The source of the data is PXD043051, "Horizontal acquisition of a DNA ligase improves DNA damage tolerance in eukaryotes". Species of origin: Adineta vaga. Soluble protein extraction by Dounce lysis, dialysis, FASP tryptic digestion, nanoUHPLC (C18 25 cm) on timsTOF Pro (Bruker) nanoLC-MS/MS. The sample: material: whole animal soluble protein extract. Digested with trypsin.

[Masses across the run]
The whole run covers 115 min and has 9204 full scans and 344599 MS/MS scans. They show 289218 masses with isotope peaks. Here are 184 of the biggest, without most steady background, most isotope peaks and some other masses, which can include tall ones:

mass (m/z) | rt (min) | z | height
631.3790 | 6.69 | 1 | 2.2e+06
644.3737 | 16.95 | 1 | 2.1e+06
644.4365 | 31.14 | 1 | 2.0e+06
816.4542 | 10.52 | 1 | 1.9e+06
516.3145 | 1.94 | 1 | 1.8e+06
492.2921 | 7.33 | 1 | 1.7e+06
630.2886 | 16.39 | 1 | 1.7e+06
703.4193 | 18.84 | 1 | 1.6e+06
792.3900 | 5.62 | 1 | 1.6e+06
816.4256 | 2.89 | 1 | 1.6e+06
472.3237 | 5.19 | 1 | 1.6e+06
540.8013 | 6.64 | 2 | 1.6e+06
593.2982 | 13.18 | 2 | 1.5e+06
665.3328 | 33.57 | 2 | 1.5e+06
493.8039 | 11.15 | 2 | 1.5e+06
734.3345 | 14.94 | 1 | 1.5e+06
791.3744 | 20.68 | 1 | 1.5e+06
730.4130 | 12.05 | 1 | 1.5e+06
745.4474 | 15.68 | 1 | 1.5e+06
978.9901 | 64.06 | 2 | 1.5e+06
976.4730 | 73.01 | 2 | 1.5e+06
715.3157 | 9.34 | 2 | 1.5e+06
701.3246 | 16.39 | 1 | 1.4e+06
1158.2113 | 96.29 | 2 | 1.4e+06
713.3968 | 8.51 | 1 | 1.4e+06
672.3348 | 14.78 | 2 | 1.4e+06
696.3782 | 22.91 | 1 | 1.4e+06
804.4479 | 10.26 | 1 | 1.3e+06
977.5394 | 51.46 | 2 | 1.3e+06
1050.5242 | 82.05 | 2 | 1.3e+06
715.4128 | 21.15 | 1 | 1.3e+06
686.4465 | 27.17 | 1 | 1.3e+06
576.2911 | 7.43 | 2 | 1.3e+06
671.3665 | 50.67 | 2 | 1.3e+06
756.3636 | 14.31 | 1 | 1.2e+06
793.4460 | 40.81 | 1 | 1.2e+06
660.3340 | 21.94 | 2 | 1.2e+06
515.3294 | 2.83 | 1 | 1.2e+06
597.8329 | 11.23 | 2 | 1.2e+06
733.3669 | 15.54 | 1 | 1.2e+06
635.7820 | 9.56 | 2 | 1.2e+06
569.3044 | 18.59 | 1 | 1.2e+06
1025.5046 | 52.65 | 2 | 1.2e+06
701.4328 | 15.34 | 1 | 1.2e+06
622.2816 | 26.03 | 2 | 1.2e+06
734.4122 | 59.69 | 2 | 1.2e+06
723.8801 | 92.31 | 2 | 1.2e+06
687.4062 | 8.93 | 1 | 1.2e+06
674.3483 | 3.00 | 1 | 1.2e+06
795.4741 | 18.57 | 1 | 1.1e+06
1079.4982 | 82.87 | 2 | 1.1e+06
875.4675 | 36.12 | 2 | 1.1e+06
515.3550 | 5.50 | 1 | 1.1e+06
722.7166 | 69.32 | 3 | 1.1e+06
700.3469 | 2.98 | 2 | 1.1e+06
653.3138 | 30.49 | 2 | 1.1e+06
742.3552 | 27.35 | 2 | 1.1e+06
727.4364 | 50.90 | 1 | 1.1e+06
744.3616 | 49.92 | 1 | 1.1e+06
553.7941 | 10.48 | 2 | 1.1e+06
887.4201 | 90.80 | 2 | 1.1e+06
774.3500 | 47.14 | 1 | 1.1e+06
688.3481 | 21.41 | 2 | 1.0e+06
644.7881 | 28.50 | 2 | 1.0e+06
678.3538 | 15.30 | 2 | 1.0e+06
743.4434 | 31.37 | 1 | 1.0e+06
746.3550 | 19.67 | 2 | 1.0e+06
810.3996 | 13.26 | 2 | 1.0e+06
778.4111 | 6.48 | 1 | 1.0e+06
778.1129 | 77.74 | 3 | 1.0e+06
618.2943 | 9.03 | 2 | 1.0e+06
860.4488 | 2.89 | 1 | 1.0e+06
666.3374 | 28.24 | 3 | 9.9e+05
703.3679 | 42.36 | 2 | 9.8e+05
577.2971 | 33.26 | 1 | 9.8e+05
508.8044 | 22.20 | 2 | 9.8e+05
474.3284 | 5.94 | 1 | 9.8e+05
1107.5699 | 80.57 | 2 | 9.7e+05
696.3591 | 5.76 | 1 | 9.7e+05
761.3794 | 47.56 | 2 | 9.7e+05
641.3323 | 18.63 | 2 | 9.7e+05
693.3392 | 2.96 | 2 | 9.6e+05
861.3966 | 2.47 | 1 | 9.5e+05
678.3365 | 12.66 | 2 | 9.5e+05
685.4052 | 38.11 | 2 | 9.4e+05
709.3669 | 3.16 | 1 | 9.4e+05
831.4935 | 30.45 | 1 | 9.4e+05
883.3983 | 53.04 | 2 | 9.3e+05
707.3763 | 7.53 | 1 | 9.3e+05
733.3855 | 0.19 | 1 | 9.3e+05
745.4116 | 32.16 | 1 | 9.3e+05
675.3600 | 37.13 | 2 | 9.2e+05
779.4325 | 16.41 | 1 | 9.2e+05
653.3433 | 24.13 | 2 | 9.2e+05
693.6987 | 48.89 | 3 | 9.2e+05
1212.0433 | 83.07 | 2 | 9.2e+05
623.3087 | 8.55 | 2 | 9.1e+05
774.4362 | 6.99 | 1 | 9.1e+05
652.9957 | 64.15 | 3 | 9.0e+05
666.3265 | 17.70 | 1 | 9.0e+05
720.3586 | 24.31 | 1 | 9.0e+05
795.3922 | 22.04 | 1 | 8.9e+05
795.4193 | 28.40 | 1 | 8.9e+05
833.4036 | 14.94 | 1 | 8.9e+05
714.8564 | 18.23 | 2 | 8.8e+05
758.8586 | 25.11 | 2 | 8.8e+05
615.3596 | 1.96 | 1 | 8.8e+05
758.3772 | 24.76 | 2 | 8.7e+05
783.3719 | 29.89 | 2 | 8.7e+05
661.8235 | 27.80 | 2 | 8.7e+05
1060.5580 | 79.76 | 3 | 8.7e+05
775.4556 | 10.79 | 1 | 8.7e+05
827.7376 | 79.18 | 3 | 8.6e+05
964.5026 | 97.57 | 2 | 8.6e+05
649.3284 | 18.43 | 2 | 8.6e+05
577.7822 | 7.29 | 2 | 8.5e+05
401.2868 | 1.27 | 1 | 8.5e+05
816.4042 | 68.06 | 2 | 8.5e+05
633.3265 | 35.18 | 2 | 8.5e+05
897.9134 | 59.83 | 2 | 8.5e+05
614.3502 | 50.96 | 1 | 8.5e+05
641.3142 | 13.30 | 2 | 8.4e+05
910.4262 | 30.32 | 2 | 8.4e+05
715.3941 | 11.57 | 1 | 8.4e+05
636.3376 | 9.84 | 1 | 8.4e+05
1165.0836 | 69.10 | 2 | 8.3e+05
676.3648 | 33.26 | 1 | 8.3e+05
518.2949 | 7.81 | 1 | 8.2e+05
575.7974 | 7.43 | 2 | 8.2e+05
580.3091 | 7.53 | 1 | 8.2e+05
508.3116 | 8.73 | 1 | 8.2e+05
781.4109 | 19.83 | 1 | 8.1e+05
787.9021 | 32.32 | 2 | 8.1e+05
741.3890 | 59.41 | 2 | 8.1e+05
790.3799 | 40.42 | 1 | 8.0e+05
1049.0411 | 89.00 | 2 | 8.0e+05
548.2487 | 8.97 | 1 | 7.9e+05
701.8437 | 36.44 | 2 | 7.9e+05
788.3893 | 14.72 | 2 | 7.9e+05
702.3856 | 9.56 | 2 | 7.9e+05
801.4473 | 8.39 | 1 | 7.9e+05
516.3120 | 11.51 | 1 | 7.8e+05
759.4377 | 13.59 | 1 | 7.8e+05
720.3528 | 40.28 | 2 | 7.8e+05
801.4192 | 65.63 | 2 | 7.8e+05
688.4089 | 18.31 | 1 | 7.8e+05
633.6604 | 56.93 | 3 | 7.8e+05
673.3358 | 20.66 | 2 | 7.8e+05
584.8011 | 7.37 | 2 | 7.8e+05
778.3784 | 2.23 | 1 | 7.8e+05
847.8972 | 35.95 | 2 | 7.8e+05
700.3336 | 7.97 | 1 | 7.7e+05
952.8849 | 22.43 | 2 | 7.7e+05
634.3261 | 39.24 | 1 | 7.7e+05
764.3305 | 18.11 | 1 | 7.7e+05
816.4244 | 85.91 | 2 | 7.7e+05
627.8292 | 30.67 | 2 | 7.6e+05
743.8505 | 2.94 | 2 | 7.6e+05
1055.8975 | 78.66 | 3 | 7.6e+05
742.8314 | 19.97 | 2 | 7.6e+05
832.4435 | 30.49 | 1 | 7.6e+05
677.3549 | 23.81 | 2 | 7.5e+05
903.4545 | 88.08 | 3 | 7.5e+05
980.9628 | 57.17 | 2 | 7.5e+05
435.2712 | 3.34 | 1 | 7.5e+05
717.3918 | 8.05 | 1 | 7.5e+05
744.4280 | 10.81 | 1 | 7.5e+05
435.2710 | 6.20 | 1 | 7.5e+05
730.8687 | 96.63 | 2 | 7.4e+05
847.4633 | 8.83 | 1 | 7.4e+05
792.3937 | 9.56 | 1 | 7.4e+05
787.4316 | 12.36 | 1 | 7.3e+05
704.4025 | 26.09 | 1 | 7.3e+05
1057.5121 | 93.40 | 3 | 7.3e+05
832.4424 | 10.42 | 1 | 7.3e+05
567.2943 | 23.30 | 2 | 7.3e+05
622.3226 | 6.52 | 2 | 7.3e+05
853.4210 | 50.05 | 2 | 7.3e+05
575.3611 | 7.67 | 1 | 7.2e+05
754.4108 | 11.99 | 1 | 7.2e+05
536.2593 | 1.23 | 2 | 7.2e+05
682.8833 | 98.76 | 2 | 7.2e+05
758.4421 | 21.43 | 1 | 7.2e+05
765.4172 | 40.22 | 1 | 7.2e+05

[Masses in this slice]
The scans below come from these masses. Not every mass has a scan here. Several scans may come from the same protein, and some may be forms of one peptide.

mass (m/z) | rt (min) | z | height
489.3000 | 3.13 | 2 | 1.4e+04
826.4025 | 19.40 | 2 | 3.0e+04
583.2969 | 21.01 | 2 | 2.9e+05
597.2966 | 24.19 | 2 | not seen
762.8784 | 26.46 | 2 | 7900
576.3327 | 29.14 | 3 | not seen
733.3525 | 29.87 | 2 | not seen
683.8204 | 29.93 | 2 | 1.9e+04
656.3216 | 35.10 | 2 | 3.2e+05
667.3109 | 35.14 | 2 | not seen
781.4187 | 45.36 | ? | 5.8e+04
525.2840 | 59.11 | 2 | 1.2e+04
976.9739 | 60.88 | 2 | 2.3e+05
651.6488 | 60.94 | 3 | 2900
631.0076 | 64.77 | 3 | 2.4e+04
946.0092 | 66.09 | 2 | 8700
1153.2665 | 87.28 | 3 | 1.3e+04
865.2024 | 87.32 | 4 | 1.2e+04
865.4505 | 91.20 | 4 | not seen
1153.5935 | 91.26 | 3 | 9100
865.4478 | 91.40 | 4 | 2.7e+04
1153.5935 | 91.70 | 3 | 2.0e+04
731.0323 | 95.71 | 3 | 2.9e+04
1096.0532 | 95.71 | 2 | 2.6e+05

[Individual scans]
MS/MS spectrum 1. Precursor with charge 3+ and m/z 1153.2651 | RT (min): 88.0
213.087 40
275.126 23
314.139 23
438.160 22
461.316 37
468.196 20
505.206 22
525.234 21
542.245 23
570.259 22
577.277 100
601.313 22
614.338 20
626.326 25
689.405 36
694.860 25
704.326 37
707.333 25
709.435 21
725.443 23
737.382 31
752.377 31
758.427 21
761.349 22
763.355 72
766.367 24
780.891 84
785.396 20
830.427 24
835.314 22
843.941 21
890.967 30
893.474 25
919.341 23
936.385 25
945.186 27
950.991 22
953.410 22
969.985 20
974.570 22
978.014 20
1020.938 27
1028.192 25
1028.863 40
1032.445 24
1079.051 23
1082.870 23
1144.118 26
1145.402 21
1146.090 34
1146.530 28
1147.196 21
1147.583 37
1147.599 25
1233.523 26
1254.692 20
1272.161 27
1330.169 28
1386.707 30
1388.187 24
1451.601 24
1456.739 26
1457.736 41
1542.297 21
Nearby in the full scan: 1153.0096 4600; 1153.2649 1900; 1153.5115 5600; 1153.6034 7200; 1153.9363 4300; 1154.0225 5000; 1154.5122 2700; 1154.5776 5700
Rank 1: VLYLGAANGTTVSHVSDIVGPEGLVYAVEFSHR [toss-up, 60%]
Protein: rRNA 2'-O-methyltransferase fibrillarin (EDS130_LOCUS13119, A0A814E922, Adineta ricciae), if the peptide is right
Assigned peaks: {"780.891": "y14++", "1147.583": "precursor-NH3+++", "752.377": "y13++", "890.967": "b18-H2O++", "1456.739": "b29++", "1028.192": "y30+++", "694.860": "y12-H2O++", "830.427": "y15++", "978.014": "b20++"}

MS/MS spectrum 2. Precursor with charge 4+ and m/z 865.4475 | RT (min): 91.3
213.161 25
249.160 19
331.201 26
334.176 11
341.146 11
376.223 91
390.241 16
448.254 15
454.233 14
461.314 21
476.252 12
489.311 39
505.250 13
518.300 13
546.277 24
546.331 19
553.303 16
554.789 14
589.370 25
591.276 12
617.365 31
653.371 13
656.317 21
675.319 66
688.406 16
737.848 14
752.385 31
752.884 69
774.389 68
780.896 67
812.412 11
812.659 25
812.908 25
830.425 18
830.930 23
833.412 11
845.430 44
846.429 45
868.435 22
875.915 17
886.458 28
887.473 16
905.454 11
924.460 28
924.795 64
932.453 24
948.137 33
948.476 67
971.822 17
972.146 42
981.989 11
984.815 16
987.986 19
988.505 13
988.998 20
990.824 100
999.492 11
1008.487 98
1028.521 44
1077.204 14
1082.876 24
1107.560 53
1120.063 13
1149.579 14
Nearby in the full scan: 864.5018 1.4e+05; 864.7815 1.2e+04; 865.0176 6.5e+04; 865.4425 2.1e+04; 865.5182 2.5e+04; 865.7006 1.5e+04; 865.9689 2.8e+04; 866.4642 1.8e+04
Rank 1: VLYLGAAN(+0.98)GTTVSHVSDIVGPEGLVYAVEFSHR [likely, 80%]; VLYLGAANGTTVSHVSDIVGPEGLVYAVEFSHR at M+1 [long shot, 5%]
Deamidation and a 13C precursor both add about 1 Da.
Protein: rRNA 2'-O-methyltransferase fibrillarin (EDS130_LOCUS13119, A0A814E922, Adineta ricciae)
Assigned peaks for the first candidate: {"990.824": "y29+++", "1008.487": "y8", "376.223": "b3", "774.389": "y6", "780.896": "y14++", "948.476": "y27+++ M+1", "675.319": "y5", "924.795": "y26+++ M+1", "1107.560": "y9", "846.429": "y7 M+1", "1028.521": "y30+++", "845.430": "y7", "489.311": "b4", "948.137": "y27+++", "752.385": "y13++", "617.365": "b6", "924.460": "y26+++", "812.659": "y31++++ M+1", "812.908": "y31++++ M+2", "589.370": "a6", "213.161": "b2", "546.277": "y4", "1082.876": "y31+++", "830.930": "y15++ M+1", "461.314": "a4", "987.986": "y18++", "546.331": "b5", "830.425": "y15++", "971.822": "y28+++", "390.241": "LYL internal", "688.406": "b7", "1149.579": "y21++", "1120.063": "b23++", "341.146": "GPEG internal", "812.412": "y31++++", "334.176": "YLG internal"}

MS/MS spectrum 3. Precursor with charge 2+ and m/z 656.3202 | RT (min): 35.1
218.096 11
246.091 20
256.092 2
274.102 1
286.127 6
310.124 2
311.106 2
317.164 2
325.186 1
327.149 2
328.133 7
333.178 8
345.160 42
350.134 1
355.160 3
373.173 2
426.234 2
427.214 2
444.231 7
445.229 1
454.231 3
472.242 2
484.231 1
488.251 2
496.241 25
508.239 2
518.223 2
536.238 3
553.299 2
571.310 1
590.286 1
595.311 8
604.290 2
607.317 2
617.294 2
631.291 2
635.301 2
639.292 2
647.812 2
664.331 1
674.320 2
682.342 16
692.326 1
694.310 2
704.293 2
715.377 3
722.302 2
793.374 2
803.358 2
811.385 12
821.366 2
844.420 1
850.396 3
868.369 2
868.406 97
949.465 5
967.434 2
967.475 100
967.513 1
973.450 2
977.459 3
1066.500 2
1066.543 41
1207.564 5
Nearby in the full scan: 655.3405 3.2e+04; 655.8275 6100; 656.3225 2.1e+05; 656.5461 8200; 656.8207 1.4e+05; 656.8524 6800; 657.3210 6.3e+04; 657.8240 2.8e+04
Rank 1: NMVVGESVYGEK [near certain, 99%]
Protein: rRNA 2'-O-methyltransferase fibrillarin (EDS130_LOCUS13119, A0A814E922, Adineta ricciae)
Assigned peaks: {"967.475": "y9", "868.406": "y8", "345.160": "b3", "1066.543": "y10", "496.241": "y4", "246.091": "b2", "682.342": "y6", "811.385": "y7", "218.096": "a2", "333.178": "y3", "595.311": "y5", "328.133": "b3-NH3", "444.231": "b4", "949.465": "y9-H2O", "850.396": "y8-H2O", "373.173": "VGES internal", "327.149": "b3-H2O", "793.374": "y7-H2O", "317.164": "a3", "256.092": "GES-H2O internal", "590.286": "y11-H2O++", "350.134": "YGE internal", "664.331": "y6-H2O", "274.102": "GES internal"}

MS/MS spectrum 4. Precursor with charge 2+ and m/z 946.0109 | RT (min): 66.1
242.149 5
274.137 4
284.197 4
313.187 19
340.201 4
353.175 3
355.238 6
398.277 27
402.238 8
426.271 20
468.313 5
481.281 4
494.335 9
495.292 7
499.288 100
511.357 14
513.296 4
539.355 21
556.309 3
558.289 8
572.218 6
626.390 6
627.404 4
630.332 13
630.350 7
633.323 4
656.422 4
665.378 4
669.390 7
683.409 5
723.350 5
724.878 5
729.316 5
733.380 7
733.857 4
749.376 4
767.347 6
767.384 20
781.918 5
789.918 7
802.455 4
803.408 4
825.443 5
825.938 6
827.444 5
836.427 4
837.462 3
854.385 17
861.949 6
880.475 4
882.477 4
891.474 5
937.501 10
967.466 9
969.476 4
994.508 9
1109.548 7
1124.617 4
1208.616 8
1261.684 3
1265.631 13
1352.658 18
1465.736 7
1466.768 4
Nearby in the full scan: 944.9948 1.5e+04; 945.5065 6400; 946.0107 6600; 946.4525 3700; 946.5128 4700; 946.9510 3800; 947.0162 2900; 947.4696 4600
Rank 1: LGAAILSGVDNIHMPPGTK [near certain, 99%]
Protein: a variant or close relative of rRNA 2'-O-methyltransferase fibrillarin (EDS130_LOCUS13119, A0A814E922, Adineta ricciae)
Assigned peaks: {"499.288": "y5", "398.277": "a5", "539.355": "b6", "426.271": "b5", "767.384": "y7", "313.187": "b4", "1352.658": "y13", "511.357": "a6", "630.332": "y6", "1265.631": "y12", "937.501": "precursor-NH3++", "994.508": "y9", "402.238": "y4", "1208.616": "y11", "1465.736": "y14", "1109.548": "y10", "789.918": "y15++", "733.380": "y14++", "626.390": "b7", "825.938": "y16++ M+1", "242.149": "b3", "825.443": "y16++", "683.409": "b8", "481.281": "y5-H2O", "1124.617": "b12", "633.323": "y12++", "749.376": "y7-H2O", "880.475": "y8", "1261.684": "b13"}

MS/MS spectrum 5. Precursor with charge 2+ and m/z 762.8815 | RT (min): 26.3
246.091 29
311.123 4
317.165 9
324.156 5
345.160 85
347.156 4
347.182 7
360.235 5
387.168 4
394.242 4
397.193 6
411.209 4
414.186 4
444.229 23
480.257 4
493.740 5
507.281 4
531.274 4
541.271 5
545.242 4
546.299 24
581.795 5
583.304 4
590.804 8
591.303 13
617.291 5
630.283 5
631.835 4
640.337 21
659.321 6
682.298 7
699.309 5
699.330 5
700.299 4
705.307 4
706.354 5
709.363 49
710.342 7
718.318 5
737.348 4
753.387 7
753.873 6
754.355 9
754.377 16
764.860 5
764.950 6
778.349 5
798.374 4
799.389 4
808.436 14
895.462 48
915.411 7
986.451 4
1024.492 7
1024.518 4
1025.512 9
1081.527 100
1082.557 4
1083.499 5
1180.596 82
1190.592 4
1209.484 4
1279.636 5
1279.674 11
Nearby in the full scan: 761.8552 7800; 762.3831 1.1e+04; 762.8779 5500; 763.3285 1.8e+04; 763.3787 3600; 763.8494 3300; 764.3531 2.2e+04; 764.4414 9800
Against scan 3, this peptide measures about 213.12 Da heavier. Shared peaks include that scan's b2, b3 and b4. Shifted by that mass: scan 3's y3 to 546.299 (y4 here), y4 to 709.363 (y5 here), y5 to 808.436 (y6 here), y6 to 895.462 (y7 here), y7 to 1024.518 (y8 here).
Rank 1: NMVVGESVYGEK(+57.02)R [likely, 70%]
Protein: rRNA 2'-O-methyltransferase fibrillarin (EDS130_LOCUS13119, A0A814E922, Adineta ricciae), if the peptide is right
Assigned peaks: {"1081.527": "y9", "345.160": "b3", "1180.596": "y10", "709.363": "y5", "895.462": "y7", "246.091": "b2", "546.299": "y4", "444.229": "b4", "640.337": "y11++", "808.436": "y6", "1279.674": "y11", "317.165": "a3", "590.804": "y10++", "753.873": "precursor-H2O++", "581.795": "y10-H2O++", "699.309": "b7-H2O", "541.271": "y9++", "360.235": "y2", "1024.518": "y8", "700.299": "b7-NH3", "798.374": "b8-H2O"}

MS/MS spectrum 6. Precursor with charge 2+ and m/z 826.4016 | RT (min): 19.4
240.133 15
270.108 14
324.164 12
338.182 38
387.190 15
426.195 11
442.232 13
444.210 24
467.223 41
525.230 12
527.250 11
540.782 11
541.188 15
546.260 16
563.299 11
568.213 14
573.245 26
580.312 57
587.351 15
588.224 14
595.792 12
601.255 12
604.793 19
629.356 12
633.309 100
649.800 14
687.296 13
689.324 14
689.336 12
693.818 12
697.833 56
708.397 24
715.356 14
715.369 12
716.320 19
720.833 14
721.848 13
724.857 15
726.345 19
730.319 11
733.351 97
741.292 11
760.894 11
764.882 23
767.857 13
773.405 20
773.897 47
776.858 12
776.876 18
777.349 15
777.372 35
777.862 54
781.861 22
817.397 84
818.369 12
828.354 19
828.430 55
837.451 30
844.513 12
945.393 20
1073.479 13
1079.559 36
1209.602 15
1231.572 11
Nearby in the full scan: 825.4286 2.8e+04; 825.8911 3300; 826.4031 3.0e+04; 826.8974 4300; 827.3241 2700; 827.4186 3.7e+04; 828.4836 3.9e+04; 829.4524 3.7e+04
Rank 1: ISADGENQEKIEYR [near certain, 99%]
Protein: a variant or close relative of rRNA 2'-O-methyltransferase fibrillarin (EDS130_LOCUS13119, A0A814E922, Adineta ricciae)
Assigned peaks: {"633.309": "y10++", "817.397": "precursor-H2O++", "580.312": "y4", "467.223": "y3", "338.182": "y2", "1079.559": "y8", "837.451": "y6", "573.245": "b6", "708.397": "y5", "444.210": "b5", "726.345": "y12++", "604.793": "y9++", "387.190": "b4", "687.296": "b7", "595.792": "y9-H2O++", "426.195": "b5-H2O"}

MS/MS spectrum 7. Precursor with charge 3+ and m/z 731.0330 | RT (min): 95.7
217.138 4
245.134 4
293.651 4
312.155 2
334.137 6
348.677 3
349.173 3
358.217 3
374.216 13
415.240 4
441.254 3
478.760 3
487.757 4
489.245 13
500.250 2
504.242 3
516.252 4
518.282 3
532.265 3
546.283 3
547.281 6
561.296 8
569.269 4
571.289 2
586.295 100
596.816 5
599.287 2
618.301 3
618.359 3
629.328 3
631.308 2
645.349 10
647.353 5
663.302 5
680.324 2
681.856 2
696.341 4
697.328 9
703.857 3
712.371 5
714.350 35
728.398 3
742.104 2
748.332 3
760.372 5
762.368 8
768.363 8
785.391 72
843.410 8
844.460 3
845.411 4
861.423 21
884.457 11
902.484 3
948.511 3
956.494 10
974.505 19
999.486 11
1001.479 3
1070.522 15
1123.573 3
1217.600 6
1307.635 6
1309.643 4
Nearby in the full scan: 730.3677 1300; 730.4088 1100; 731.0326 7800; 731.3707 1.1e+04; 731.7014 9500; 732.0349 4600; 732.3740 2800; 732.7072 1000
Rank 1: MLIGMVDTIFADVAQPDQAR [near certain, 99%]
Protein: a variant or close relative of rRNA 2'-O-methyltransferase fibrillarin (EDS130_LOCUS13119, A0A814E922, Adineta ricciae)
Assigned peaks: {"586.295": "y5", "785.391": "y7", "714.350": "y6", "861.423": "b8", "974.505": "b9", "1070.522": "y10", "489.245": "y4", "374.216": "y3", "884.457": "y8", "999.486": "y9", "645.349": "b6", "956.494": "b9-H2O", "697.328": "y6-NH3", "843.410": "b8-H2O", "768.363": "y7-NH3", "1307.635": "b12", "1217.600": "y11", "760.372": "b7", "217.138": "a2", "569.269": "y5-NH3", "696.341": "y6-H2O", "245.134": "b2", "415.240": "b4", "293.651": "y5++", "518.282": "a5", "546.283": "b5", "349.173": "y6-NH3++", "348.677": "y6-H2O++", "358.217": "b3", "500.250": "y9++"}

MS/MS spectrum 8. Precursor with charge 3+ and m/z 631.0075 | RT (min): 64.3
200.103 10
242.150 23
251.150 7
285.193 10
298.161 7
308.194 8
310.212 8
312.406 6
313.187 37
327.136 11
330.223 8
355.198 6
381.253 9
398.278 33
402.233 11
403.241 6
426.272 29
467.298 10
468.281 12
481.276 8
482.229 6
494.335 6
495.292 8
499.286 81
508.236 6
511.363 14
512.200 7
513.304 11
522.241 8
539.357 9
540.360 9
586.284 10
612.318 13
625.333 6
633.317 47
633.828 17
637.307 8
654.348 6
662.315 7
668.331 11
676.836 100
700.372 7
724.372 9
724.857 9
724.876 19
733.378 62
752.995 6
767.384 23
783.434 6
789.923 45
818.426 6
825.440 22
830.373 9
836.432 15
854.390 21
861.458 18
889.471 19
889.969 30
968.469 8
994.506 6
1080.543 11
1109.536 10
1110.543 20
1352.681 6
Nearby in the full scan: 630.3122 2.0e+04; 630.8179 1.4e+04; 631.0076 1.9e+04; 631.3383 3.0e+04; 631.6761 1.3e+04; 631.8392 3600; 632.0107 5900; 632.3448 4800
Same neutral mass as scan 4, in a different charge state, but 2 min earlier. The peaks in common include scan 4's y7, y9, y10, y12++, y13, y14++, y15++ and y16++.
Rank 1: LGAAILSGVDNIHMPPGTK [near certain, 99%]
Protein: a variant or close relative of rRNA 2'-O-methyltransferase fibrillarin (EDS130_LOCUS13119, A0A814E922, Adineta ricciae)
Assigned peaks: {"676.836": "y13++", "499.286": "y5", "733.378": "y14++", "633.317": "y12++", "789.923": "y15++", "313.187": "b4", "398.278": "a5", "889.969": "y18++ M+1", "426.272": "b5", "767.384": "y7", "242.150": "b3", "825.440": "y16++", "889.471": "y18++", "511.363": "a6", "612.318": "y6-H2O", "402.233": "y4", "668.331": "y13-NH3++", "1109.536": "y10", "200.103": "GAA internal", "285.193": "a4", "724.372": "y14-H2O++", "724.857": "y14-NH3++", "539.357": "b6", "481.276": "y5-H2O", "251.150": "IH internal", "994.506": "y9", "625.333": "precursor-NH3+++", "1352.681": "y13"}

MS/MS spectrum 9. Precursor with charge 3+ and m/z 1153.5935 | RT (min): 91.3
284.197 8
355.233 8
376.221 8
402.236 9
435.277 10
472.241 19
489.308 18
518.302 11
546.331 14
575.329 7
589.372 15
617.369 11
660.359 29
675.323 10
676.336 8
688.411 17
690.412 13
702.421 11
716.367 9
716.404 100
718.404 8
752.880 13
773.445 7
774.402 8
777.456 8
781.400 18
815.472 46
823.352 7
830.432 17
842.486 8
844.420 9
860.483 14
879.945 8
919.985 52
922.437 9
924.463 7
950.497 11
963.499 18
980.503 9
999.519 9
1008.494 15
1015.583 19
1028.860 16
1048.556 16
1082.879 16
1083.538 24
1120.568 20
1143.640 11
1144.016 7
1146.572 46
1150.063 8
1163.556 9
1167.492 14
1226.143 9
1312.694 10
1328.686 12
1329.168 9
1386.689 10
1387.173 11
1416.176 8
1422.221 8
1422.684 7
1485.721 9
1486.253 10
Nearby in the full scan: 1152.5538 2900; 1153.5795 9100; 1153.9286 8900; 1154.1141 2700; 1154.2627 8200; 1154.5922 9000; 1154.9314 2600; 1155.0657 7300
Rank 1: none found

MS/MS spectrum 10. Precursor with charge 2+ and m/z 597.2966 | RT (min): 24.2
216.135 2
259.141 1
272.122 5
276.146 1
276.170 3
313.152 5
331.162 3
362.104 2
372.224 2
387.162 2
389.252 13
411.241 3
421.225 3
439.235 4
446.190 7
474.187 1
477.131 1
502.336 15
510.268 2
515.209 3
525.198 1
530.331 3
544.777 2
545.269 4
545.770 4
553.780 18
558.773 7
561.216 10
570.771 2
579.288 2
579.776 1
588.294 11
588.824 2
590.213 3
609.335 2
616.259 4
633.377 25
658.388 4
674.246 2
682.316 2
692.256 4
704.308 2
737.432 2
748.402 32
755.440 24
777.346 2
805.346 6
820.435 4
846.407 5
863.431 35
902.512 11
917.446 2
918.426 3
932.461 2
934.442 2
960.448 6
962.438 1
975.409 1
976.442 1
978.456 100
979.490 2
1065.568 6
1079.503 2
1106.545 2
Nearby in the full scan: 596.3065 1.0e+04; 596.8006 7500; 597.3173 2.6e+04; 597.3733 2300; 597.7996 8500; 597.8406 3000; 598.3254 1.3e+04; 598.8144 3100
Rank 1: SKDDDMLLTR [near certain, 99%]
Protein: rRNA 2'-O-methyltransferase fibrillarin (EDS130_LOCUS13119, A0A814E922, Adineta ricciae)
Assigned peaks: {"978.456": "y8", "863.431": "y7", "748.402": "y6", "633.377": "y5", "553.780": "y9++", "502.336": "y4", "389.252": "y3", "588.294": "precursor-H2O++", "561.216": "b5", "446.190": "b4", "960.448": "y8-H2O", "805.346": "b7", "313.152": "b3-H2O", "846.407": "y7-NH3", "545.770": "y9-NH3++ M+1", "692.256": "b6", "545.269": "y9-NH3++", "331.162": "b3", "918.426": "b8", "276.170": "y2", "544.777": "y9-H2O++", "216.135": "b2", "777.346": "a7", "372.224": "y3-NH3", "674.246": "b6-H2O", "1106.545": "y9", "362.104": "DDM internal", "474.187": "KDDD internal", "259.141": "y2-NH3", "477.131": "DDDM internal"}

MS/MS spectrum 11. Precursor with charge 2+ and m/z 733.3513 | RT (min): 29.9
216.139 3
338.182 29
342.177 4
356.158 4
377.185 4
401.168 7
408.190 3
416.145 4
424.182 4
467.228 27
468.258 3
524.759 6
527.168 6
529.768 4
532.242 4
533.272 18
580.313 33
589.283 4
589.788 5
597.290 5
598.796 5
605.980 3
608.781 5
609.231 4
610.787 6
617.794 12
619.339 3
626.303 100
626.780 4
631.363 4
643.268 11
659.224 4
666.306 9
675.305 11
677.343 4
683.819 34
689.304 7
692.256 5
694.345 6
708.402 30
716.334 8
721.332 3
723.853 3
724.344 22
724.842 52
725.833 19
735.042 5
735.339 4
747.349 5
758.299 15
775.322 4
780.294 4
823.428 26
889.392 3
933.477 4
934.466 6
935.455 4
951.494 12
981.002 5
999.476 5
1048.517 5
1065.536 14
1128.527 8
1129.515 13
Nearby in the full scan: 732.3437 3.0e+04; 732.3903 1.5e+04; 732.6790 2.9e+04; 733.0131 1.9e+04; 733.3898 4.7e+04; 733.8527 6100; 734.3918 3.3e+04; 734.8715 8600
Rank 1: VDGENQDKIEYR [near certain, 99%]
Protein: a variant or close relative of rRNA 2'-O-methyltransferase fibrillarin (EDS130_LOCUS13119, A0A814E922, Adineta ricciae)
Assigned peaks: {"626.303": "y10++", "724.842": "precursor-NH3++", "683.819": "y11++", "580.313": "y4", "708.402": "y5", "338.182": "y2", "467.228": "y3", "823.428": "y6", "724.344": "precursor-H2O++", "533.272": "y8++", "758.299": "b7", "1065.536": "y8", "951.494": "y7", "617.794": "y10-NH3++", "643.268": "b6", "675.305": "y11-NH3++", "1128.527": "b10", "401.168": "b4", "524.759": "y8-NH3++", "934.466": "y7-NH3", "999.476": "b9", "1048.517": "y8-NH3", "589.788": "y9-NH3++ M+1", "933.477": "y7-H2O", "416.145": "DGEN internal", "589.283": "y9-NH3++"}

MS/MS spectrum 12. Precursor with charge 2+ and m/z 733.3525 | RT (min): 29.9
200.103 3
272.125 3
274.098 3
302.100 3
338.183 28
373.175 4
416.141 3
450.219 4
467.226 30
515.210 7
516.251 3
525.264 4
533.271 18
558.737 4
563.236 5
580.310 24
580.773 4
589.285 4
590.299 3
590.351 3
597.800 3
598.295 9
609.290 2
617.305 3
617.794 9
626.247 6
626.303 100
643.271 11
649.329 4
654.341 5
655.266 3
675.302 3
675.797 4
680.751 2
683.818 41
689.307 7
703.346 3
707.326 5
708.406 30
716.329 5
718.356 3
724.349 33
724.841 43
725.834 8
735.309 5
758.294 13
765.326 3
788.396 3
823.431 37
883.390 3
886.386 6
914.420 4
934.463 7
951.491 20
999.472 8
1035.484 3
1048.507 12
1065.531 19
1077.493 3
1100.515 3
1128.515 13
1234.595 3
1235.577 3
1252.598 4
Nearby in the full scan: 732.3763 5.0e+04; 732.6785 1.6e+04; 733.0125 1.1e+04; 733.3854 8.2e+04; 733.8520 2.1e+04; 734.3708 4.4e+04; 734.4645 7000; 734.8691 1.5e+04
The same precursor as scan 11 and at about the same time. The peaks in common include that scan's y4, y5, y6, y7, y8, y8++, y10++ and y11++.
Rank 1: VDGENQDKIEYR [near certain, 99%]
Protein: a variant or close relative of rRNA 2'-O-methyltransferase fibrillarin (EDS130_LOCUS13119, A0A814E922, Adineta ricciae)
Assigned peaks: {"626.303": "y10++", "724.841": "precursor-NH3++", "683.818": "y11++", "823.431": "y6", "724.349": "precursor-H2O++", "467.226": "y3", "708.406": "y5", "338.183": "y2", "580.310": "y4", "951.491": "y7", "1065.531": "y8", "533.271": "y8++", "758.294": "b7", "1128.515": "b10", "1048.507": "y8-NH3", "643.271": "b6", "617.794": "y10-NH3++", "999.472": "b9", "515.210": "b5", "934.463": "y7-NH3", "886.386": "b8", "626.247": "b6-NH3", "589.285": "y9-NH3++", "272.125": "b3", "617.305": "y10-H2O++", "302.100": "DGE internal", "416.141": "DGEN internal", "675.302": "y11-NH3++"}

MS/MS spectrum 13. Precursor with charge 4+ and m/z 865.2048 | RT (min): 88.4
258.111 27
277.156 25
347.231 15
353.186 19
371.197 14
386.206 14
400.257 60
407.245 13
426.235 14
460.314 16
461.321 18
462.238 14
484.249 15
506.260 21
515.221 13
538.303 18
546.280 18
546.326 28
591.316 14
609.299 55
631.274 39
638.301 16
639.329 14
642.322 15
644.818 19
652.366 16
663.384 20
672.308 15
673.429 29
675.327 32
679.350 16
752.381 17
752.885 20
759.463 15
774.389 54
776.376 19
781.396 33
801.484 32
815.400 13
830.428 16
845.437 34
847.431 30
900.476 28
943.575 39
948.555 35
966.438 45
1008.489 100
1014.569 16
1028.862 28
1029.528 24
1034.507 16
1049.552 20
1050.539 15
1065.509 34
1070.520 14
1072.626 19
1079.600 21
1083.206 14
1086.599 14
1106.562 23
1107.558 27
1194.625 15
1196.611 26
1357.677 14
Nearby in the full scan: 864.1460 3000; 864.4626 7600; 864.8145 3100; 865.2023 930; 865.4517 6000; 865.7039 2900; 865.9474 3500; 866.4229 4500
Rank 1: VLYLGAANGTTVSHVSDIVGPEGLVYAVEFSHR [very likely, 90%]
Protein: rRNA 2'-O-methyltransferase fibrillarin (EDS130_LOCUS13119, A0A814E922, Adineta ricciae)
Assigned peaks: {"1008.489": "y8", "774.389": "y6", "845.437": "y7", "675.327": "y5", "546.326": "b5", "1107.558": "y9", "752.885": "y13++ M+1", "546.280": "y4", "752.381": "y13++", "830.428": "y15++", "639.329": "y11++"}

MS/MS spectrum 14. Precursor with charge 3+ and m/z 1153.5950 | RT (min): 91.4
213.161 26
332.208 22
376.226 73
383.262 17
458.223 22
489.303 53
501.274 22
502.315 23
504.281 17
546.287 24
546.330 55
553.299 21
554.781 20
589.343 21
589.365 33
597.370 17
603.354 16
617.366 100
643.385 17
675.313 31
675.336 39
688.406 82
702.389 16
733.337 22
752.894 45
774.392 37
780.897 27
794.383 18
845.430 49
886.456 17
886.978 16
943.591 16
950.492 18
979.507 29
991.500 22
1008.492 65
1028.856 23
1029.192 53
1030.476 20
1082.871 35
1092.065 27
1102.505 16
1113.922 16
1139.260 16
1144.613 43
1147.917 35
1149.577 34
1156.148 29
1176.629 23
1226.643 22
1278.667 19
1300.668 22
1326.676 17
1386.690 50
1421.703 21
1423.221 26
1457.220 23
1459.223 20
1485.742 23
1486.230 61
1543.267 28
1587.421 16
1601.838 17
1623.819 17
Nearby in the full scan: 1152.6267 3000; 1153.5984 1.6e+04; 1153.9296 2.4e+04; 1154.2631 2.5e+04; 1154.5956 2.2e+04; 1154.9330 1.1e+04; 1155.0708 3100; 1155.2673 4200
Compared with scan 13, the neutral mass is about 0.97 Da heavier. The peaks in common include scan 13's b5, y4, y5, y6, y7 and y8.
Rank 1: VLYLGAAN(+0.98)GTTVSHVSDIVGPEGLVYAVEFSHR [toss-up, 50%]
Protein: rRNA 2'-O-methyltransferase fibrillarin (EDS130_LOCUS13119, A0A814E922, Adineta ricciae), if the peptide is right
Assigned peaks: {"617.366": "b6", "688.406": "b7", "376.226": "b3", "1008.492": "y8", "546.330": "b5", "489.303": "b4", "845.430": "y7", "774.392": "y6", "1147.917": "precursor-NH3+++", "1149.577": "y21++", "675.313": "y5", "780.897": "y14++", "213.161": "b2", "546.287": "y4", "1176.629": "b24++", "1485.742": "y29++", "1421.703": "y27++", "1623.819": "y31++", "886.978": "y16++"}

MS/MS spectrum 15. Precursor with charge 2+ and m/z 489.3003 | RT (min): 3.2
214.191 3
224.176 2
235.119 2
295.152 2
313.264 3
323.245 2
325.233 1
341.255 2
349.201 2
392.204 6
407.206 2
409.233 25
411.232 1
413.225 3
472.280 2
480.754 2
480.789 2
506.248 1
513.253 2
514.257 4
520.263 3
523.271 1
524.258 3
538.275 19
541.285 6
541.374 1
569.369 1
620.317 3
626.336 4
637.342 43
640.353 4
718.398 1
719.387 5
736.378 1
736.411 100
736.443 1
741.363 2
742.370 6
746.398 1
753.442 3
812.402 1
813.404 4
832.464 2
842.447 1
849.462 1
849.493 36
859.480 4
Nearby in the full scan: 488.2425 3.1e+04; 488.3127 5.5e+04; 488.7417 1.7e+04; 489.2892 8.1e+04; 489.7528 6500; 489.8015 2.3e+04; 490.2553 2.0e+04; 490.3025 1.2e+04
Rank 1: KIVVEPHR [near certain, 99%]
Protein: rRNA 2'-O-methyltransferase fibrillarin (EDS130_LOCUS13119, A0A814E922, Adineta ricciae)
Assigned peaks: {"736.411": "y6", "637.342": "y5", "849.493": "y7", "409.233": "y3", "538.275": "y4", "392.204": "y3-NH3", "719.387": "y6-NH3", "620.317": "y5-NH3", "313.264": "a3", "520.263": "y4-H2O", "214.191": "a2", "295.152": "y2-NH3", "832.464": "y7-NH3", "341.255": "b3", "480.789": "precursor-NH3++", "235.119": "PH internal", "224.176": "b2-H2O", "323.245": "b3-H2O", "541.374": "a5", "718.398": "y6-H2O", "569.369": "b5"}

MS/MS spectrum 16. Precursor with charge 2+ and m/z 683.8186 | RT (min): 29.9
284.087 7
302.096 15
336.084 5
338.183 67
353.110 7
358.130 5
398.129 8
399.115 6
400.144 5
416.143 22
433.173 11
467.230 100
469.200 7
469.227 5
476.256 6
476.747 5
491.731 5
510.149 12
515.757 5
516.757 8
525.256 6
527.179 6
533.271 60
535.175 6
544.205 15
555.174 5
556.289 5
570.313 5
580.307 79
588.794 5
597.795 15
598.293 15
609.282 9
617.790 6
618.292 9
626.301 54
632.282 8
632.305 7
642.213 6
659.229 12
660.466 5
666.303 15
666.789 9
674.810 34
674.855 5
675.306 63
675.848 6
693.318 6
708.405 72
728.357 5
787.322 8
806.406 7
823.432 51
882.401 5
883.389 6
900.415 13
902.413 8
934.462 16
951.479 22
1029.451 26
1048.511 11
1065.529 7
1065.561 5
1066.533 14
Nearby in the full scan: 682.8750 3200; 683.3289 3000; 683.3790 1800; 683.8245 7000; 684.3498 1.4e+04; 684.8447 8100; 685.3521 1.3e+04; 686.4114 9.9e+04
Compared with scan 11, this peptide measures about 99.07 Da lighter. The peaks in common include scan 11's y3, y4, y5, y6, y7, y8, y8++ and y10++. Shifted by that mass: scan 11's b4 to 302.096 (b3 here), b6 to 544.205 (b5 here), b7 to 659.229 (b6 here), b9 to 900.415 (b8 here), b10 to 1029.451 (b9 here).
Rank 1: DGENQDKIEYR [near certain, 99%]
Protein: a variant or close relative of rRNA 2'-O-methyltransferase fibrillarin (EDS130_LOCUS13119, A0A814E922, Adineta ricciae)
Assigned peaks: {"467.230": "y3", "580.307": "y4", "708.405": "y5", "338.183": "y2", "675.306": "precursor-NH3++", "533.271": "y8++", "626.301": "y10++", "823.432": "y6", "674.810": "precursor-H2O++", "1029.451": "b9", "416.143": "b4", "951.479": "y7", "934.462": "y7-NH3", "598.293": "y9++ M+1", "302.096": "b3", "597.795": "y9++", "544.205": "b5", "900.415": "b8", "659.229": "b6", "1048.511": "y8-NH3", "618.292": "y10-NH3++ M+1", "398.129": "b4-H2O", "787.322": "b7", "284.087": "b3-H2O", "1065.529": "y8", "806.406": "y6-NH3", "399.115": "b4-NH3", "617.790": "y10-NH3++", "642.213": "b6-NH3", "476.256": "y7++", "527.179": "b5-NH3", "883.389": "b8-NH3", "588.794": "y9-H2O++", "882.401": "b8-H2O"}

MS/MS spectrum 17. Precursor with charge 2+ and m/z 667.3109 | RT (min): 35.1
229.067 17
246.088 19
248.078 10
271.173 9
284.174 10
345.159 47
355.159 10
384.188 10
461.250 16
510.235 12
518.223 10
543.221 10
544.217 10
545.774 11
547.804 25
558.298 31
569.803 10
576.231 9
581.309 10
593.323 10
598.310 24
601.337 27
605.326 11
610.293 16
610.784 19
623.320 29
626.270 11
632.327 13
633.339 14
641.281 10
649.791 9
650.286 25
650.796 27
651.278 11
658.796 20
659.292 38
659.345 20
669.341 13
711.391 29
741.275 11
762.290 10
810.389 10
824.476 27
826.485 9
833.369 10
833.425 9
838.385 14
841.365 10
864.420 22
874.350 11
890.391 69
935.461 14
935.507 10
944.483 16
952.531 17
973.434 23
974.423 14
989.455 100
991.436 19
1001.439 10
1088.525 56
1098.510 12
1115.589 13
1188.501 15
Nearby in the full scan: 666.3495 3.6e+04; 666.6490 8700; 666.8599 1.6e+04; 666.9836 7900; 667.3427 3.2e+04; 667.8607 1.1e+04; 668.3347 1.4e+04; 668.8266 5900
Relative to scan 3, this peptide measures about 21.98 Da heavier. The peaks in common include that scan's b2 and b3. Moved by the same mass: that scan's y7 to 833.369, y8 to 890.391, y9 to 989.455, y10 to 1088.525.
Rank 1: NMVVGESVYGEK, carrying a sodium ion in place of a proton (+21.982 Da) at an undetermined site [very likely, 90%]
Protein: rRNA 2'-O-methyltransferase fibrillarin (EDS130_LOCUS13119, A0A814E922, Adineta ricciae)
Assigned peaks: {"989.455": "y9", "890.391": "y8", "1088.525": "y10", "345.159": "b3", "658.796": "precursor-NH3++", "246.088": "b2", "229.067": "b2-NH3", "610.293": "y11++", "838.385": "b8", "1001.439": "b9", "833.369": "y7"}

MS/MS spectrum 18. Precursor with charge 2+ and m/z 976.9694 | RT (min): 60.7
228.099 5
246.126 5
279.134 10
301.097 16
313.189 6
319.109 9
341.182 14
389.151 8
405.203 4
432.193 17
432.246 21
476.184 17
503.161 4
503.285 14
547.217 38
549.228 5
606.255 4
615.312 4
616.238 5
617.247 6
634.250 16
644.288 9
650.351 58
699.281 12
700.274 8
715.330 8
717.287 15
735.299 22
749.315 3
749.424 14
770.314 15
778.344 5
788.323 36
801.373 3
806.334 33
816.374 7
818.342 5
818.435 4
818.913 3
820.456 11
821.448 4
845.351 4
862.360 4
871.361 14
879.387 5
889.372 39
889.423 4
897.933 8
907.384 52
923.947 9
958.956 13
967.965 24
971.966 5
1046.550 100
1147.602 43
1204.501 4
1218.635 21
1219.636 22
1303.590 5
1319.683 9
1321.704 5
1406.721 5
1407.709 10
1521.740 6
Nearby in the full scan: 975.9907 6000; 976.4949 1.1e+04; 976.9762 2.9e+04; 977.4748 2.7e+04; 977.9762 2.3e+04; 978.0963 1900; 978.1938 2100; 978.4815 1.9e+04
Rank 1: ASC(+57.02)IDSTATPEAVFAGEVK [near certain, 99%]
Protein: a variant or close relative of rRNA 2'-O-methyltransferase fibrillarin (EDS130_LOCUS13119, A0A814E922, Adineta ricciae)
Assigned peaks: {"1046.550": "y10", "650.351": "y6", "907.384": "b9", "1147.602": "y11", "889.372": "b9-H2O", "547.217": "b5", "788.323": "b8-H2O", "806.334": "b8", "967.965": "precursor-H2O++", "735.299": "b7", "1219.636": "y12 M+1", "1218.635": "y12", "432.246": "y4", "476.184": "SC(+57.02)ID internal", "432.193": "b4", "301.097": "b3-H2O", "634.250": "b6", "717.287": "b7-H2O", "503.285": "y5", "749.424": "y7", "820.456": "y8", "1319.683": "y13", "319.109": "b3", "389.151": "C(+57.02)ID internal", "897.933": "y17++", "1521.740": "y15", "879.387": "a9", "1406.721": "y14", "1303.590": "b13", "616.238": "b6-H2O", "778.344": "a8", "615.312": "PEAVFA internal", "606.255": "a6", "889.423": "y17-NH3++", "1204.501": "b12"}

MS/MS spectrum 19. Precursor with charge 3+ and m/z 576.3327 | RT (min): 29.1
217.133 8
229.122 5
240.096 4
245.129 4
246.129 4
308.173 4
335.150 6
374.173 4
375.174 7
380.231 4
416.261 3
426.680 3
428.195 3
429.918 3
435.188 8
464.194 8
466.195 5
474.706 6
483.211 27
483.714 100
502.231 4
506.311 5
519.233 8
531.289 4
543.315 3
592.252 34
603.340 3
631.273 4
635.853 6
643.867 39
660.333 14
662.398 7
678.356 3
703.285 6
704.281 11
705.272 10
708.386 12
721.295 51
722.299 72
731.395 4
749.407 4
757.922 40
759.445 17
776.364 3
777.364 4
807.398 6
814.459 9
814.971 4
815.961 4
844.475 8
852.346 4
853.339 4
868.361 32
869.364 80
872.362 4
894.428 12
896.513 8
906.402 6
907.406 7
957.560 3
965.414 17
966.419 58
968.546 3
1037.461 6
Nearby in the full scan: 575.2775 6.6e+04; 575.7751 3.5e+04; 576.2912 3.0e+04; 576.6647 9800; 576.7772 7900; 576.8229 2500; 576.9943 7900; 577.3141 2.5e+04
Rank 1: IVVEPHRHPGVFIAR [near certain, 99%]
Protein: rRNA 2'-O-methyltransferase fibrillarin (EDS130_LOCUS13119, A0A814E922, Adineta ricciae)
Assigned peaks: {"757.922": "y13++", "643.867": "y11++", "708.386": "y12++", "814.459": "b7-NH3", "896.513": "y8", "662.398": "y6", "506.311": "y4", "380.231": "y7++", "749.407": "y13-NH3++", "968.546": "b8"}
Another precursor seems to contribute: GHLIQEIVDK/2 at m/z 576.33, with b3 308.173, y5 603.340, b6 678.356, y6 731.395, y7 844.475, y8 957.560

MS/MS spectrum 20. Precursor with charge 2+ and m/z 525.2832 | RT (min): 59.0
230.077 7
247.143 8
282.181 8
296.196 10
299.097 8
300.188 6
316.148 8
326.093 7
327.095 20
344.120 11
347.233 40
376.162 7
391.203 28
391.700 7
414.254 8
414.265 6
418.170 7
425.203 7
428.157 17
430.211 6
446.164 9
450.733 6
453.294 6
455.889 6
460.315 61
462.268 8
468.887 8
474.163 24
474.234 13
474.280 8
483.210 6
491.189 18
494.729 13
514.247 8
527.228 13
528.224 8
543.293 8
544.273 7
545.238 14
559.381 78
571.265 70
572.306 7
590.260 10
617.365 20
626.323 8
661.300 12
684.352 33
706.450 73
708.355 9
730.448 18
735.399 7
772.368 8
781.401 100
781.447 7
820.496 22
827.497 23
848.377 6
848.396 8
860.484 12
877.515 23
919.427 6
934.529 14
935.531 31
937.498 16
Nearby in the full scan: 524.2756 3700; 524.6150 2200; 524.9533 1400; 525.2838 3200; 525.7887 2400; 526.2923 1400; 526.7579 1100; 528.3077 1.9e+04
Rank 1: N(+0.98)GGNFVISIK [very likely, 95%]
Protein: a variant or close relative of rRNA 2'-O-methyltransferase fibrillarin (EDS130_LOCUS13119, A0A814E922, Adineta ricciae)
Assigned peaks: {"559.381": "y5", "706.450": "y6", "460.315": "y4", "347.233": "y3", "474.163": "b5-NH3", "877.515": "y8", "820.496": "y7", "327.095": "b4-NH3", "491.189": "b5", "934.529": "y9", "860.484": "y8-NH3", "344.120": "b4", "590.260": "b6", "772.368": "b8-H2O", "376.162": "GGNF internal", "230.077": "b3"}

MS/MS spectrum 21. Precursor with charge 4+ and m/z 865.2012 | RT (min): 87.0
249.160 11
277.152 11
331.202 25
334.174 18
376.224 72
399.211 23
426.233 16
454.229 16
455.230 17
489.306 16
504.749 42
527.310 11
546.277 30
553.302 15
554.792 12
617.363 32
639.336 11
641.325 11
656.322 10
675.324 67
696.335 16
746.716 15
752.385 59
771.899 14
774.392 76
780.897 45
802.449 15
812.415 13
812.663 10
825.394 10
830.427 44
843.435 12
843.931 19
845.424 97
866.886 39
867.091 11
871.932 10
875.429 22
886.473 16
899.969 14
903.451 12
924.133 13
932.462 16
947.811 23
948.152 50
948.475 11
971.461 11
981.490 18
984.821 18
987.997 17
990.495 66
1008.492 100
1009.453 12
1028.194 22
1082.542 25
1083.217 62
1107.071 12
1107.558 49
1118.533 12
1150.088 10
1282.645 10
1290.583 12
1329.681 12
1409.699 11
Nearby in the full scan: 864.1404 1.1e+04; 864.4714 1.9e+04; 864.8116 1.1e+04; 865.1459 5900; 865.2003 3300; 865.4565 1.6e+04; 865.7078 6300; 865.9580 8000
The same precursor as scan 13. Recurring here: that scan's y5, y6, y7, y8, y9, y11++, y13++ and y15++.
Rank 1: VLYLGAANGTTVSHVSDIVGPEGLVYAVEFSHR [near certain, 99%]
Protein: rRNA 2'-O-methyltransferase fibrillarin (EDS130_LOCUS13119, A0A814E922, Adineta ricciae)
Assigned peaks: {"1008.492": "y8", "845.424": "y7", "774.392": "y6", "376.224": "b3", "675.324": "y5", "990.495": "y29+++", "752.385": "y13++", "948.152": "y27+++ M+1", "1107.558": "y9", "780.897": "y14++", "830.427": "y15++", "504.749": "y8++", "617.363": "b6", "546.277": "y4", "1082.542": "y31+++", "947.811": "y27+++", "399.211": "y3", "1028.194": "y30+++", "843.931": "b17++ M+1", "334.174": "YLG internal", "987.997": "y18++", "489.306": "b4", "802.449": "b8", "899.969": "b18++", "771.899": "y14-H2O++", "924.133": "y26+++", "843.435": "b17++", "639.336": "y11++", "277.152": "LY internal", "249.160": "LY-CO internal"}

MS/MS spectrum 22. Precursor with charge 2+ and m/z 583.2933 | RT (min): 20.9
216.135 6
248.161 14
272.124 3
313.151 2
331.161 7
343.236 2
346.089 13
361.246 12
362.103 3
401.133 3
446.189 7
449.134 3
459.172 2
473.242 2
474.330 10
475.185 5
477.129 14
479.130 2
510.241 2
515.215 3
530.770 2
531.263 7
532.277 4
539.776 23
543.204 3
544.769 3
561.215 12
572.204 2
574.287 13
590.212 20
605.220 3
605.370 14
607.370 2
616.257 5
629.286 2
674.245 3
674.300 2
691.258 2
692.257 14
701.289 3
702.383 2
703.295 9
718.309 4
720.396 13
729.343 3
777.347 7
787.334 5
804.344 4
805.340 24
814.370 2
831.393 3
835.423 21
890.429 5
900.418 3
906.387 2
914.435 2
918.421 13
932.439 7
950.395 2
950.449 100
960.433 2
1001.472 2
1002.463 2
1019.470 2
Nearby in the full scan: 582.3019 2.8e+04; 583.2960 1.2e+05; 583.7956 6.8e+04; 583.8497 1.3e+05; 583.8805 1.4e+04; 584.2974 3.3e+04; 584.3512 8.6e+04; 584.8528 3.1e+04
Rank 1: SKDDDMLLTK [near certain, 99%]
Protein: a variant or close relative of rRNA 2'-O-methyltransferase fibrillarin (EDS130_LOCUS13119, A0A814E922, Adineta ricciae)
Assigned peaks: {"950.449": "y8", "805.340": "b7", "539.776": "y9++", "835.423": "y7", "692.257": "b6", "605.370": "y5", "477.129": "DDDM internal", "248.161": "y2", "574.287": "precursor-H2O++", "346.089": "DDD internal", "720.396": "y6", "918.421": "b8", "561.215": "b5", "361.246": "y3", "474.330": "y4", "531.263": "y9-NH3++", "777.347": "a7", "446.189": "b4", "932.439": "y8-H2O", "331.161": "b3", "216.135": "b2", "475.185": "DDML internal", "787.334": "b7-H2O", "890.429": "a8", "674.245": "b6-H2O", "543.204": "b5-H2O", "362.103": "DDM internal", "900.418": "b8-H2O", "313.151": "b3-H2O", "510.241": "b9++", "1019.470": "b9", "530.770": "y9-H2O++", "473.242": "DMLL internal", "343.236": "y3-H2O", "702.383": "y6-H2O"}

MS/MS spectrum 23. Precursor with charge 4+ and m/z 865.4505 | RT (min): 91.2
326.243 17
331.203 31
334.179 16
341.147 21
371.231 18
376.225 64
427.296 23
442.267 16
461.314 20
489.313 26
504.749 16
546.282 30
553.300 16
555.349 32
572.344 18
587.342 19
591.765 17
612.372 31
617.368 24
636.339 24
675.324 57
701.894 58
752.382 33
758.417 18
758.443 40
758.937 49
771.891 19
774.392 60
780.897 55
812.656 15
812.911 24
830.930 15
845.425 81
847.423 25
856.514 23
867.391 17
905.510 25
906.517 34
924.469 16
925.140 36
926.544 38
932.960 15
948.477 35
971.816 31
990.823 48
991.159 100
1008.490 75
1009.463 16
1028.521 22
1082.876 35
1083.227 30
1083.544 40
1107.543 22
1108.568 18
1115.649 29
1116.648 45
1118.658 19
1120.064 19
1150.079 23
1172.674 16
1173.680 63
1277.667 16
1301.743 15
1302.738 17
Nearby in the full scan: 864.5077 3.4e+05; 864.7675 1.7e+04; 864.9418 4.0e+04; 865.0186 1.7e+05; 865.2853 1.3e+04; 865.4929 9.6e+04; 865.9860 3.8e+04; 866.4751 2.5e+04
Rank 1: VLYLGAASGTTVSHVS(+27.99)DIVGPEGLVYAVEFSHR [long shot, 25%]; VLYLGAANGTTVSHVSDIVGPEGLVYAVEFSHR at M+1 [long shot, 15%]; VLYLGAASGTTVS(+27.99)HVSDIVGPEGLVYAVEFSHR [long shot, 10%]; VLYLGAAS(+27.99)GTTVSHVSDIVGPEGLVYAVEFSHR [long shot, 10%]
Protein: a variant or close relative of rRNA 2'-O-methyltransferase fibrillarin (EDS130_LOCUS13119, A0A814E922, Adineta ricciae), if the peptide is right
Assigned peaks for the first candidate: {"991.159": "y29+++ M+1", "845.425": "y7", "1008.490": "y8", "376.225": "b3", "774.392": "y6", "675.324": "y5", "780.897": "y14++", "990.823": "y29+++", "1082.876": "y31+++", "752.382": "y13++", "971.816": "y28+++", "546.282": "y4", "489.313": "b4", "617.368": "b6", "1028.521": "y30+++", "1107.543": "y9", "341.147": "GPEG internal", "461.314": "a4", "771.891": "y14-H2O++", "1120.064": "b23++", "334.179": "YLG internal", "504.749": "y8++", "924.469": "y26+++", "1277.667": "y11"}

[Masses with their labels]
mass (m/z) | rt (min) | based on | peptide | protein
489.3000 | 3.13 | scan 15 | KIVVEPHR | rRNA 2'-O-methyltransferase fibrillarin (A0A814E922)
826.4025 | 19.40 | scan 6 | ISADGENQEKIEYR | a variant or close relative of rRNA 2'-O-methyltransferase fibrillarin (A0A814E922)
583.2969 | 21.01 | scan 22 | SKDDDMLLTK | a variant or close relative of rRNA 2'-O-methyltransferase fibrillarin (A0A814E922)
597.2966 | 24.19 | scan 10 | SKDDDMLLTR | rRNA 2'-O-methyltransferase fibrillarin (A0A814E922)
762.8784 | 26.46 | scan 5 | NMVVGESVYGEK(+57.02)R (uncertain) | rRNA 2'-O-methyltransferase fibrillarin (A0A814E922), if the peptide is right
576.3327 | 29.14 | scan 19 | IVVEPHRHPGVFIAR | rRNA 2'-O-methyltransferase fibrillarin (A0A814E922)
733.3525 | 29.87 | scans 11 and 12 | VDGENQDKIEYR | a variant or close relative of rRNA 2'-O-methyltransferase fibrillarin (A0A814E922)
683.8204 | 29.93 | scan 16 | DGENQDKIEYR | a variant or close relative of rRNA 2'-O-methyltransferase fibrillarin (A0A814E922)
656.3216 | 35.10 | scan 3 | NMVVGESVYGEK | rRNA 2'-O-methyltransferase fibrillarin (A0A814E922)
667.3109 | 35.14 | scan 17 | NMVVGESVYGEK plus a sodium ion in place of a proton (+21.982 Da), site not determined | rRNA 2'-O-methyltransferase fibrillarin (A0A814E922)
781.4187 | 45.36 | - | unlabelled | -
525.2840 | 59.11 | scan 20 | N(+0.98)GGNFVISIK | a variant or close relative of rRNA 2'-O-methyltransferase fibrillarin (A0A814E922)
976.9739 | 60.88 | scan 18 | ASC(+57.02)IDSTATPEAVFAGEVK | a variant or close relative of rRNA 2'-O-methyltransferase fibrillarin (A0A814E922)
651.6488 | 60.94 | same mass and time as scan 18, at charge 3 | ASC(+57.02)IDSTATPEAVFAGEVK | a variant or close relative of rRNA 2'-O-methyltransferase fibrillarin (A0A814E922)
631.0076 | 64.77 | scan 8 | LGAAILSGVDNIHMPPGTK | a variant or close relative of rRNA 2'-O-methyltransferase fibrillarin (A0A814E922)
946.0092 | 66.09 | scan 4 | LGAAILSGVDNIHMPPGTK | a variant or close relative of rRNA 2'-O-methyltransferase fibrillarin (A0A814E922)
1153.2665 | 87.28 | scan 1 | VLYLGAANGTTVSHVSDIVGPEGLVYAVEFSHR (uncertain) | rRNA 2'-O-methyltransferase fibrillarin (A0A814E922), if the peptide is right
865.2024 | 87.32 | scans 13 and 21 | VLYLGAANGTTVSHVSDIVGPEGLVYAVEFSHR | rRNA 2'-O-methyltransferase fibrillarin (A0A814E922)
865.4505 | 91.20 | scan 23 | VLYLGAASGTTVSHVS(+27.99)DIVGPEGLVYAVEFSHR (only a guess) | a variant or close relative of rRNA 2'-O-methyltransferase fibrillarin (A0A814E922), if the peptide is right
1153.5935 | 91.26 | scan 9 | unlabelled | -
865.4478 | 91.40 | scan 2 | VLYLGAAN(+0.98)GTTVSHVSDIVGPEGLVYAVEFSHR (uncertain) | rRNA 2'-O-methyltransferase fibrillarin (A0A814E922)
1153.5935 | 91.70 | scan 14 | VLYLGAAN(+0.98)GTTVSHVSDIVGPEGLVYAVEFSHR (uncertain) | rRNA 2'-O-methyltransferase fibrillarin (A0A814E922), if the peptide is right
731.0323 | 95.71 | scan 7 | MLIGMVDTIFADVAQPDQAR | a variant or close relative of rRNA 2'-O-methyltransferase fibrillarin (A0A814E922)
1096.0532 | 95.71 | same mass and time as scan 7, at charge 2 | MLIGMVDTIFADVAQPDQAR | a variant or close relative of rRNA 2'-O-methyltransferase fibrillarin (A0A814E922)

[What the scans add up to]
- Scans 2, 3, 4, 6, 7, 8, 10, 11, 12, 13, 15, 16, 17, 18, 19, 20, 21 and 22: 13 peptides of rRNA 2'-O-methyltransferase fibrillarin (EDS130_LOCUS13119, A0A814E922, Adineta ricciae) or of its close relatives. Scans 1, 5, 14 and 23 may belong here too.